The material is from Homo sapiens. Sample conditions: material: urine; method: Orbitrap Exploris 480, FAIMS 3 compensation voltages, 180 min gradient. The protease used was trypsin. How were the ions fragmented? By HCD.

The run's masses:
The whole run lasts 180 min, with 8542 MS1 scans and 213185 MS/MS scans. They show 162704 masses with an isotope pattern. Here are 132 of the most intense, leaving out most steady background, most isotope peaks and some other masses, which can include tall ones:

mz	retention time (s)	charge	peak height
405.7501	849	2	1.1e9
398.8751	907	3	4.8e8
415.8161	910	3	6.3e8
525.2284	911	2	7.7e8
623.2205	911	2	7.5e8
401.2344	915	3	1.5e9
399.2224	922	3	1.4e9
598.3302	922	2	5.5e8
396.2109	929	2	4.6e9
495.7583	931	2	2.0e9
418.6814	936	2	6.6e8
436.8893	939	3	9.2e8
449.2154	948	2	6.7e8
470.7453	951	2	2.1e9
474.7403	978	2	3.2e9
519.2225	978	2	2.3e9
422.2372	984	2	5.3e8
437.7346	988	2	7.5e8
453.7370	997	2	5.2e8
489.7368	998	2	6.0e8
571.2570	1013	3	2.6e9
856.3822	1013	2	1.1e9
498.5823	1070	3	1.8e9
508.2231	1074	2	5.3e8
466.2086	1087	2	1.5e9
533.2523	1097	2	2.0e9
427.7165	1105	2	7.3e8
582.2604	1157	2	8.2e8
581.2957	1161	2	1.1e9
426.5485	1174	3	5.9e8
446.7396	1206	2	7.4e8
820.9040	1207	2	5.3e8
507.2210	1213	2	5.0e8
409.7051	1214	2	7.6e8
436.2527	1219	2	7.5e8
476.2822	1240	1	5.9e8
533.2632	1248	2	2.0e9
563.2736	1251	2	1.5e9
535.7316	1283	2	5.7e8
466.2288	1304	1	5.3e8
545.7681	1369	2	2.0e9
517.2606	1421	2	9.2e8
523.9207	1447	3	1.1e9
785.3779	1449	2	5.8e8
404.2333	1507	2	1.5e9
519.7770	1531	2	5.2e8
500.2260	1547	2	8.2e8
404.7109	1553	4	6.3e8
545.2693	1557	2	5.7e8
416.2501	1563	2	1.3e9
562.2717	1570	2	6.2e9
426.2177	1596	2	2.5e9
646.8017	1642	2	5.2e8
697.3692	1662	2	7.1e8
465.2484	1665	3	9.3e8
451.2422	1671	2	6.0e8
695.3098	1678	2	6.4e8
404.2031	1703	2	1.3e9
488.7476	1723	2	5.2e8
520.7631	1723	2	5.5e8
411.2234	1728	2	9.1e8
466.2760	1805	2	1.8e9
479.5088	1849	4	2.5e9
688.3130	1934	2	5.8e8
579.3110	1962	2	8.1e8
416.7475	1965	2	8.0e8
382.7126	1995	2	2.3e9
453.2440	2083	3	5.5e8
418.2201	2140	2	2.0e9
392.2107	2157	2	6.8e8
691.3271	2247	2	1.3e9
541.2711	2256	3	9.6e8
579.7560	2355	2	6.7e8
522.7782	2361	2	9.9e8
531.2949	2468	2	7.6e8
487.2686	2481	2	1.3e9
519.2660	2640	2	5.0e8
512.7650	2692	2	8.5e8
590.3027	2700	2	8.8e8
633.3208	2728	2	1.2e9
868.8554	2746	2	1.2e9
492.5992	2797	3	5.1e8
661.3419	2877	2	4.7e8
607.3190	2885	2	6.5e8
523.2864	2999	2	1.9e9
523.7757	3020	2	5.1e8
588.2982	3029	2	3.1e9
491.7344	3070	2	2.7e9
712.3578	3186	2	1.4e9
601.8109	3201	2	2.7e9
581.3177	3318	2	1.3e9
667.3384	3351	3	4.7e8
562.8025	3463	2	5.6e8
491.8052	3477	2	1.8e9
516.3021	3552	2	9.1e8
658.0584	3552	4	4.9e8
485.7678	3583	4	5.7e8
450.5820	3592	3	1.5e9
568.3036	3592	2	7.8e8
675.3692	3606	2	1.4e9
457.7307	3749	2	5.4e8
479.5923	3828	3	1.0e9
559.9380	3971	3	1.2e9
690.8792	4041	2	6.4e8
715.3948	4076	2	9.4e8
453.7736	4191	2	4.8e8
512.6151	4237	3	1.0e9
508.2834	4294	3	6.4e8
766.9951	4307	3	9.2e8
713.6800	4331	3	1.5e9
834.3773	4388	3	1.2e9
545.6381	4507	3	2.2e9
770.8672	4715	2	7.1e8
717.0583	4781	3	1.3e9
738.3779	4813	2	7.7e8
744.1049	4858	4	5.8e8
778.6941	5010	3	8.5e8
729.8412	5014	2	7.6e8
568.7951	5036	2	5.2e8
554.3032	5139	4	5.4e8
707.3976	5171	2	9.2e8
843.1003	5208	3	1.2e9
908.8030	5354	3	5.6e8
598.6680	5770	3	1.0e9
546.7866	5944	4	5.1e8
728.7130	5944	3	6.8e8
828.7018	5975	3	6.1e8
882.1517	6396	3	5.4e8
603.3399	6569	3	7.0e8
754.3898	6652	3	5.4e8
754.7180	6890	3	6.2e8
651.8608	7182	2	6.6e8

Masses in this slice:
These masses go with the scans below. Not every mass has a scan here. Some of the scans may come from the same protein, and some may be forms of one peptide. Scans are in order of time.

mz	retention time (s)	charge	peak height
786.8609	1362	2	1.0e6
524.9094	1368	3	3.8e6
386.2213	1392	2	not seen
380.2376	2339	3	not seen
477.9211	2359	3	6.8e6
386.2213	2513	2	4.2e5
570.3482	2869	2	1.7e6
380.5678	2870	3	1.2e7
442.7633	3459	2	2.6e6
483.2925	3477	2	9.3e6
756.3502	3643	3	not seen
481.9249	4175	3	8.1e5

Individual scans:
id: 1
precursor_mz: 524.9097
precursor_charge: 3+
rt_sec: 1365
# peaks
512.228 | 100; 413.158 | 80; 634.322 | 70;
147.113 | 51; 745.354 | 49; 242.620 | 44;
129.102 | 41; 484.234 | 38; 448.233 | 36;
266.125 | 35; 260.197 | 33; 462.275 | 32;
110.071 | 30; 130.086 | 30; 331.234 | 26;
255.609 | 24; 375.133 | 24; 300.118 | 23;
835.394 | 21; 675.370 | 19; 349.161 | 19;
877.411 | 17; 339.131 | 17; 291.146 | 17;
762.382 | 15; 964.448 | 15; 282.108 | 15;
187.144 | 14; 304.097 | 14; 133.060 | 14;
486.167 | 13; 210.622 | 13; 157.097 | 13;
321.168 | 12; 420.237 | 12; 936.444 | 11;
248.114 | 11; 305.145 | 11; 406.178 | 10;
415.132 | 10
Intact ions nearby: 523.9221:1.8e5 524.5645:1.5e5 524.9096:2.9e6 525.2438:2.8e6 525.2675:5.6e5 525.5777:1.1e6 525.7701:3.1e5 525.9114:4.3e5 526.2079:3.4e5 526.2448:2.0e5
Interpreted peaks: y1 +K at 147.113; y2 +L at 260.197; y3 +A at 331.234; y4 +M at 462.275; y6 +GD at 634.322; y7 +Q at 762.382; y8 +D at 877.411; y9 +S at 964.448; b3 +AGH at 266.125; b4 +M(ox) at 413.158; b5 +V at 512.228; b6^2 +P at 305.145; b8^2 +SD at 406.178; y1-H2O at 129.102; y1-NH3 at 130.086; y7-NH3 at 745.354; b3-H2O at 248.114; b4-CH4SO at 349.161; b5-CH4SO at 448.233; a5 at 484.234; internal-PSD-H2O at 282.108; internal-PSD at 300.118; internal-GDM at 304.097; internal-GDMA at 375.133; imm(H) at 110.071
Top candidate: AGHM(ox)VPSDQGDMALK (confidence 0.99)
Protein: Retinoid-inducible serine carboxypeptidase (SCPEP1, Q9HB40)

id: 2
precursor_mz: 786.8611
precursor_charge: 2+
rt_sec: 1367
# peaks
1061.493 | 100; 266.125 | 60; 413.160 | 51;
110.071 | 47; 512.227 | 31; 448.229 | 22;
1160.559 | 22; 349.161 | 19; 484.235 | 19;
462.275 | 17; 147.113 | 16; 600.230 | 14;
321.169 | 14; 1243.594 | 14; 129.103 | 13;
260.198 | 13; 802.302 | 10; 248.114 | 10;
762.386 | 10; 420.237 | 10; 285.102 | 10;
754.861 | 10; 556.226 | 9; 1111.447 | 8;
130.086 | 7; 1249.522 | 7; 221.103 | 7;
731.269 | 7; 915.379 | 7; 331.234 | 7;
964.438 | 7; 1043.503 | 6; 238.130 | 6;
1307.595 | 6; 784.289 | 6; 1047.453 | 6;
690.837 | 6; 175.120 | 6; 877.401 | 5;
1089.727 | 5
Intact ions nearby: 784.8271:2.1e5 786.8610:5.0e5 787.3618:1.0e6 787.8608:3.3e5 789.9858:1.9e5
The same neutral mass as scan 1, at another charge and at about the same time. Shared peaks include that scan's b5, y1, y2, y3, y4, y7, y8 and y9.
Interpreted peaks: y1 +K at 147.113; y2 +L at 260.198; y3 +A at 331.234; y4 +M at 462.275; y7 +QGD at 762.386; y8 +D at 877.401; y9 +S at 964.438; y10 +P at 1061.493; y11 +V at 1160.559; y12 +M(ox) at 1307.595; b3 +AGH at 266.125; b4 +M(ox) at 413.160; b5 +V at 512.227; b11 at 1111.447; b11^2 at 556.226; y1-H2O at 129.103; y1-NH3 at 130.086; y12-CH4SO at 1243.594; b3-H2O at 248.114; b4-CH4SO at 349.161; b5-CH4SO at 448.229; b11-CH4SO at 1047.453; b13-CH4SO at 1249.522; a3 at 238.130; a5 at 484.235; p-CH4SO^2 at 754.861; internal-HM(ox) at 285.102; internal-PSDQGD at 600.230; imm(H) at 110.071
Top candidate: AGHM(ox)VPSDQGDMALK (confidence 0.99)
Protein: Retinoid-inducible serine carboxypeptidase (SCPEP1, Q9HB40)

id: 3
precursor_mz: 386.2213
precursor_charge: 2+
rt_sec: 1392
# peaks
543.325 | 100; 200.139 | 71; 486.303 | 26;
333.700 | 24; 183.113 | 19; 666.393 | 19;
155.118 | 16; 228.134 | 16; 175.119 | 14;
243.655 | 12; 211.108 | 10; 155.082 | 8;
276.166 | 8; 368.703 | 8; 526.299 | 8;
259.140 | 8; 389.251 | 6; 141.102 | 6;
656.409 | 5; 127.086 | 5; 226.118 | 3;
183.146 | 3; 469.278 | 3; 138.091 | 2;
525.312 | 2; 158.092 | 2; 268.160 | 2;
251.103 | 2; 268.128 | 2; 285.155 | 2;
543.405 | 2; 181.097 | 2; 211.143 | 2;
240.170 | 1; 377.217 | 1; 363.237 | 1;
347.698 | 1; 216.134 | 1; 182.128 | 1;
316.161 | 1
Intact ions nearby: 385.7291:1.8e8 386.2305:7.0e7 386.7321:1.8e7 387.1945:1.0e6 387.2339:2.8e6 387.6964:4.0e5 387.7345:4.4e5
Interpreted peaks: y1 +R at 175.119; y2 +T at 276.166; y3 +I at 389.251; y4 +P at 486.303; y4^2 at 243.655; y5 +G at 543.325; y6 +L at 656.409; y1-NH3 at 158.092; y2-NH3 at 259.140; y4-NH3 at 469.278; y5-H2O at 525.312; y5-NH3 at 526.299; b2-H2O at 211.108; b3-H2O at 268.128; p-H2O^2 at 377.217; internal-GP-CO at 127.086; internal-GP at 155.082; internal-PI at 211.143
Top candidate: DLGPITR (confidence 0.99)
Protein: Pancreatic secretory granule membrane major glycoprotein GP2 (GP2, P55259) (or a close relative)

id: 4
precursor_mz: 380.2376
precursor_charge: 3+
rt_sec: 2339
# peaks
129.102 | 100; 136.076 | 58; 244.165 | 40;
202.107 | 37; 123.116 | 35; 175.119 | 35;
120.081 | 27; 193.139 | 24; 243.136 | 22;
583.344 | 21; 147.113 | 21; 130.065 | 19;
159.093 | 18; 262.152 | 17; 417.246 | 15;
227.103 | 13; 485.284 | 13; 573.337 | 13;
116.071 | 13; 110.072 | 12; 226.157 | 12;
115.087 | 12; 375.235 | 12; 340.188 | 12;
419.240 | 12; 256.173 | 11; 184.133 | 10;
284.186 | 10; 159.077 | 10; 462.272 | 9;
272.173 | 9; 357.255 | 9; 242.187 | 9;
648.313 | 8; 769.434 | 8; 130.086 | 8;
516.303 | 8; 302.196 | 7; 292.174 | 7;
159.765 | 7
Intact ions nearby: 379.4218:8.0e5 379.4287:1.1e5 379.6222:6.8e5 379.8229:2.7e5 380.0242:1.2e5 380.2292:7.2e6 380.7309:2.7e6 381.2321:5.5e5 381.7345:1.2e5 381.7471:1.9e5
Interpreted peaks: y1 +K at 147.113; y2 +P at 244.165; y3 +L at 357.255; y5 +PE at 583.344; y5^2 at 292.174; y6 +W at 769.434; b2 +KL at 242.187; y1-H2O at 129.102; y1-NH3 at 130.086; y2-H2O at 226.157; imm(W) at 159.093
Top candidate: KLKWPELPK (confidence 0.99)
Protein: Retinoid-inducible serine carboxypeptidase (SCPEP1, Q9HB40)

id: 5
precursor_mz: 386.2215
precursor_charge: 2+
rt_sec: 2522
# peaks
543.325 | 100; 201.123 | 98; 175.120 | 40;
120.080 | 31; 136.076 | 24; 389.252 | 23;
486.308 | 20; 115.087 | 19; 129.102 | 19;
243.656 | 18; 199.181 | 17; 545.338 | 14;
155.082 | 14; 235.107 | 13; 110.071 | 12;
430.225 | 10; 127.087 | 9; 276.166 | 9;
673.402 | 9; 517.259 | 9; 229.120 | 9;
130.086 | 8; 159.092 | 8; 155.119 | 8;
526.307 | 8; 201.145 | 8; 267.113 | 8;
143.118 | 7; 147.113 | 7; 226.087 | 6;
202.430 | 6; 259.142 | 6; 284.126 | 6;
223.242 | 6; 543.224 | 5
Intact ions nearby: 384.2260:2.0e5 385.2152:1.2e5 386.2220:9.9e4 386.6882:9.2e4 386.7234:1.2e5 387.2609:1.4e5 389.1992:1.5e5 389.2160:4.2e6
Same precursor as scan 3, but 19 min later. Shared peaks include that scan's y1, y2, y3, y4, y4^2 and y5.
Interpreted peaks: y1 +R at 175.120; y2 +T at 276.166; y3 +I at 389.252; y4 +P at 486.308; y4^2 at 243.656; y5 +G at 543.325; b2 +DL at 229.120; y2-NH3 at 259.142; y5-NH3 at 526.307; a2 at 201.123; internal-GP-CO at 127.087; internal-GP at 155.082
Top candidate: DLGPITR (confidence 0.98)
Protein: Pancreatic secretory granule membrane major glycoprotein GP2 (GP2, P55259) (or a close relative)

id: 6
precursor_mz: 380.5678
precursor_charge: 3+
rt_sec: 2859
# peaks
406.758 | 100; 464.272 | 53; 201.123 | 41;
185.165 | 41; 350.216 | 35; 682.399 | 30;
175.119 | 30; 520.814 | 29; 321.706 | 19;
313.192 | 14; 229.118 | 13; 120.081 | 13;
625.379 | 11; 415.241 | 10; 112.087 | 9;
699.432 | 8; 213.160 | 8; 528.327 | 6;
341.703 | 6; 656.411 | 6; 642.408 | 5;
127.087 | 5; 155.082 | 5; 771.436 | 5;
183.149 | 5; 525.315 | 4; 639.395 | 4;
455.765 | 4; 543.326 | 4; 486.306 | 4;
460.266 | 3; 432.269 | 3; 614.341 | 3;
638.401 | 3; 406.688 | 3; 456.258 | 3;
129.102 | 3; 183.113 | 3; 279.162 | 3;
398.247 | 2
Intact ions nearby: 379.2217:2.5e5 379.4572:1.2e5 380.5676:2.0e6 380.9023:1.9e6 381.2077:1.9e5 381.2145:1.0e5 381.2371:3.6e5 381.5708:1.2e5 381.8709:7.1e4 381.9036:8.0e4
Interpreted peaks: y1 +R at 175.119; y3 +TR at 432.269; y5 +PI at 642.408; y5^2 at 321.706; y6 +G at 699.432; y6^2 at 350.216; y7^2 +L at 406.758; y8^2 +D at 464.272; y9^2 +L at 520.814; b2 +VL at 213.160; y3-NH3 at 415.241; y4-NH3 at 528.327; y5-NH3 at 625.379; y5-NH3^2 at 313.192; y6-NH3 at 682.399; y6-NH3^2 at 341.703; y7-NH3^2 at 398.247; a2 at 185.165; internal-GP-CO at 127.087; internal-GP at 155.082; internal-LD-CO at 201.123; internal-LD at 229.118; imm(R-NH3) at 112.087
Top candidate: VLDLGPITRR (confidence 0.99)
Protein: Pancreatic secretory granule membrane major glycoprotein GP2 (GP2, P55259)

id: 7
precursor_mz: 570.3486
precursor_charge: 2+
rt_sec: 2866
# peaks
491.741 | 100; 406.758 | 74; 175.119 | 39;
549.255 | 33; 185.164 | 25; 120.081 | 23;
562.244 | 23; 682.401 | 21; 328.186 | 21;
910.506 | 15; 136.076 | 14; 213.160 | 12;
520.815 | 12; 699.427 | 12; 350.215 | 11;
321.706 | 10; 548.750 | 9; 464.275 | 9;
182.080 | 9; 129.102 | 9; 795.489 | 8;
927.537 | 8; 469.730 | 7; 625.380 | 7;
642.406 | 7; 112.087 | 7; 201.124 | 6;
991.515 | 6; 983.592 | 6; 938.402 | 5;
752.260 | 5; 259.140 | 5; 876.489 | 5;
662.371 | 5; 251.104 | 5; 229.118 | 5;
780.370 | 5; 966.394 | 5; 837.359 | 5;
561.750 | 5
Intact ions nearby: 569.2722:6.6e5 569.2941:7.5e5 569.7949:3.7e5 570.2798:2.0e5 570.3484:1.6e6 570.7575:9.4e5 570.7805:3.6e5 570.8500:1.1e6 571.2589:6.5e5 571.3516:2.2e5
Same neutral mass as scan 6, at another charge and at about the same time. Shared peaks include scan 6's y1, y5, y5^2, y6, y6^2, y7^2, y8^2 and y9^2.
Interpreted peaks: y1 +R at 175.119; y5 at 642.406; y5^2 at 321.706; y6 +G at 699.427; y6^2 at 350.215; y7^2 +L at 406.758; y8 +D at 927.537; y8^2 at 464.275; y9^2 +L at 520.815; b2 +VL at 213.160; b3 +D at 328.186; y5-NH3 at 625.380; y6-NH3 at 682.401; y7-NH3 at 795.489; y8-NH3 at 910.506; a2 at 185.164; internal-LD-CO at 201.124; internal-LD at 229.118; imm(R-NH3) at 112.087
Top candidate: VLDLGPITRR (confidence 0.99)
Protein: Pancreatic secretory granule membrane major glycoprotein GP2 (GP2, P55259)

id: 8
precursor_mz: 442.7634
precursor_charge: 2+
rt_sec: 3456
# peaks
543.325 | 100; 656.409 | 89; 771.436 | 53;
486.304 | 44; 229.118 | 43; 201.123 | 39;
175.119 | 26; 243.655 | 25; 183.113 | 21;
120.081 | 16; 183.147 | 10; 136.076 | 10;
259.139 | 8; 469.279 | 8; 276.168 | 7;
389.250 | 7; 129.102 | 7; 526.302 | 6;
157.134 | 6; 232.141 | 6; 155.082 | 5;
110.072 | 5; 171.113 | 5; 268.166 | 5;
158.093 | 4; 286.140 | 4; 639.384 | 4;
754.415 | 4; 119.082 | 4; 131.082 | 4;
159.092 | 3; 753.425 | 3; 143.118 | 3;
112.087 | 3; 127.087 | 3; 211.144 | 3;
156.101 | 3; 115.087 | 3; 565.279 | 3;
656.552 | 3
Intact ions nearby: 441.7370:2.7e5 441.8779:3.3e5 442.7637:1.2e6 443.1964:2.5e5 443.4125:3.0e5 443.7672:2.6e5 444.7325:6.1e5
Relative to scan 5, the neutral mass is about 113.08 Da heavier. Shared peaks include scan 5's y1, y2, y3, y4, y4^2 and y5.
Interpreted peaks: y1 +R at 175.119; y2 +T at 276.168; y3 +I at 389.250; y4 +P at 486.304; y4^2 at 243.655; y5 +G at 543.325; y6 +L at 656.409; y7 +D at 771.436; b2 +LD at 229.118; y1-NH3 at 158.093; y2-NH3 at 259.139; y4-NH3 at 469.279; y5-NH3 at 526.302; y6-NH3 at 639.384; y7-H2O at 753.425; y7-NH3 at 754.415; a2 at 201.123; internal-GP-CO at 127.087; internal-LG-CO at 143.118; internal-GP at 155.082; internal-LG at 171.113; internal-PI-CO at 183.147; internal-PI at 211.144; internal-LGP at 268.166; internal-DLG at 286.140; imm(R-NH3) at 112.087
Top candidate: LDLGPITR (confidence 0.99)
Protein: Pancreatic secretory granule membrane major glycoprotein GP2 (GP2, P55259)

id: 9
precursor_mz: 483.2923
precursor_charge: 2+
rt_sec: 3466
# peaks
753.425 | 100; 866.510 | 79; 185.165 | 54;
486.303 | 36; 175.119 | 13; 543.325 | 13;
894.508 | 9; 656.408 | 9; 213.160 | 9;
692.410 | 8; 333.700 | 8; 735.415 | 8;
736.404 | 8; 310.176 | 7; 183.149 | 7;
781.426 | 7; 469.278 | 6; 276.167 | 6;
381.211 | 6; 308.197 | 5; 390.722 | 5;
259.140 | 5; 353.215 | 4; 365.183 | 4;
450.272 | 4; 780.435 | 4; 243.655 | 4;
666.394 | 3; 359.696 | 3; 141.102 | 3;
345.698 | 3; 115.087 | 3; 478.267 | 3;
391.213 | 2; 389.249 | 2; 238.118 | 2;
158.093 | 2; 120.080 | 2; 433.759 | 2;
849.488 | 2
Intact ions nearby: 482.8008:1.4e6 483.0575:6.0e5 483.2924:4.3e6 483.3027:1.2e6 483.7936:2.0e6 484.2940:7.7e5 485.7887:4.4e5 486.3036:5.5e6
Relative to scan 8, this peptide measures about 81.06 Da heavier. Recurring here: scan 8's y1, y2, y3, y4, y4^2, y5 and y6. Shifted by that mass: that scan's b2 to 310.176 (b3 here).
Interpreted peaks: y1 +R at 175.119; y2 +T at 276.167; y3 +I at 389.249; y4 +P at 486.303; y4^2 at 243.655; y5 +G at 543.325; y6 +L at 656.408; y7 +D(-h2o) at 753.425; y8 +L at 866.510; y8^2 at 433.759; b2 +VL at 213.160; b3 +D(-h2o) at 310.176; y1-NH3 at 158.093; y2-NH3 at 259.140; y4-NH3 at 469.278; y7-H2O at 735.415; y7-NH3 at 736.404; y8-NH3 at 849.488; a2 at 185.165; internal-D(-h2o)LGP at 365.183; internal-LD(-h2o)LG at 381.211
Top candidate: VLD(-h2o)LGPITR (confidence 0.90)
Protein: Pancreatic secretory granule membrane major glycoprotein GP2 (GP2, P55259)

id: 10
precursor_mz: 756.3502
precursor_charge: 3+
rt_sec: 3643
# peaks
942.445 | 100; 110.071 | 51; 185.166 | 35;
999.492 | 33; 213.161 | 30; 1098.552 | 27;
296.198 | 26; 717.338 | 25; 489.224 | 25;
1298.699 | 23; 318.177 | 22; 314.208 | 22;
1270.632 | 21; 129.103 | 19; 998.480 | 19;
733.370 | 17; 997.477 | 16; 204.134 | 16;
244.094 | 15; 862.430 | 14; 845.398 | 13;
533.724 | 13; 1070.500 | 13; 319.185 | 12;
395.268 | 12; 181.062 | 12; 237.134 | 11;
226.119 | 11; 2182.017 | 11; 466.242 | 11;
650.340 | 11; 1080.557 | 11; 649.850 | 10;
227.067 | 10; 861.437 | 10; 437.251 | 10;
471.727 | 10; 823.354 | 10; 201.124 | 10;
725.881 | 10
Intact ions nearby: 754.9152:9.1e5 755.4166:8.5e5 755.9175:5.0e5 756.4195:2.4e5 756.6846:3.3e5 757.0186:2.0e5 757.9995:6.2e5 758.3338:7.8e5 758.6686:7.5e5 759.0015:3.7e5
Interpreted peaks: y4 at 489.224; y6 +LD at 717.338; y7 +Q at 845.398; y8 +P at 942.445; y8^2 at 471.727; y9 +Q at 1070.500; y11 +SL at 1270.632; b2 +QD at 244.094; b2-NH3 at 227.067; b10-H2O^2 at 533.724; internal-VHSL at 437.251; internal-HSLQ at 466.242; imm(H) at 110.071
Top candidate: QDLN(deam)SSDVHSLQPQLDC(cam)GPR (confidence 0.90)
Protein: Pancreatic secretory granule membrane major glycoprotein GP2 (GP2, P55259)

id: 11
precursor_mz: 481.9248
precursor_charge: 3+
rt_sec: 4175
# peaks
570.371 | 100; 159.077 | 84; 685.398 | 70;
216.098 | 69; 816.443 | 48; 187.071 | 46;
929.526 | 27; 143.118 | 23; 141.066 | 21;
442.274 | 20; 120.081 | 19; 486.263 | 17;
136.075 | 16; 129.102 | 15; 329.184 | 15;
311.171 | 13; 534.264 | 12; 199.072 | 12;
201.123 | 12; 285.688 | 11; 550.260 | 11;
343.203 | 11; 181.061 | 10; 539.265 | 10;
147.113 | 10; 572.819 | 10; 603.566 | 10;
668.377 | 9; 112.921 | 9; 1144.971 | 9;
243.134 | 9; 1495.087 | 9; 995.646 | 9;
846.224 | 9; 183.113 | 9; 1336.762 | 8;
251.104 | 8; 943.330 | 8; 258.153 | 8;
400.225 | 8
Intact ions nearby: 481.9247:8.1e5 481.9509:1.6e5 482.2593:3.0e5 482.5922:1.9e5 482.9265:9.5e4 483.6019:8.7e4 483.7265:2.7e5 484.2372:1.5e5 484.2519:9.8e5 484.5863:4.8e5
Interpreted peaks: y1 +K at 147.113; y5 at 570.371; y5^2 at 285.688; y6 +N(deam) at 685.398; y6^2 at 343.203; y7 +M at 816.443; y8 +L at 929.526; b2 +DA at 187.071; y1-H2O at 129.102; y6-NH3 at 668.377; a2 at 159.077; internal-LS-H2O at 183.113; internal-LS at 201.123; internal-SQ at 216.098; internal-LSQ-H2O at 311.171; internal-LSQ at 329.184
Top candidate: DALSQLMN(deam)GPIRK (confidence 0.99)
Protein: Retinoid-inducible serine carboxypeptidase (SCPEP1, Q9HB40)

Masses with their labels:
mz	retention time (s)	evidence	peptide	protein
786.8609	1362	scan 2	AGHM(ox)VPSDQGDMALK	SCPEP1
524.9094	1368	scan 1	AGHM(ox)VPSDQGDMALK	SCPEP1
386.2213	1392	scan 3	DLGPITR	GP2 (or a close relative)
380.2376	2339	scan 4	KLKWPELPK	SCPEP1
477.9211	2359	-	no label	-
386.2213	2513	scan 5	DLGPITR	GP2 (or a close relative)
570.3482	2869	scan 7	VLDLGPITRR	GP2
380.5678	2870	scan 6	VLDLGPITRR	GP2
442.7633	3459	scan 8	LDLGPITR	GP2
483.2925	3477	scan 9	VLD(-h2o)LGPITR	GP2
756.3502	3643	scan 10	QDLN(deam)SSDVHSLQPQLDC(cam)GPR	GP2
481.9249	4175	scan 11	DALSQLMN(deam)GPIRK	SCPEP1

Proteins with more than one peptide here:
- Scans 1, 2, 4 and 11: 3 peptides of Retinoid-inducible serine carboxypeptidase (SCPEP1, Q9HB40). These scans cover residues 307-319, 385-393 and 429-443 of its 452 residues.
- Scans 3, 5, 6, 7, 8, 9 and 10: 5 peptides of Pancreatic secretory granule membrane major glycoprotein GP2 (GP2, P55259). These scans cover residues 213-232 and 494-503 of its 537 residues. 1 of the peptides could also come from a close relative.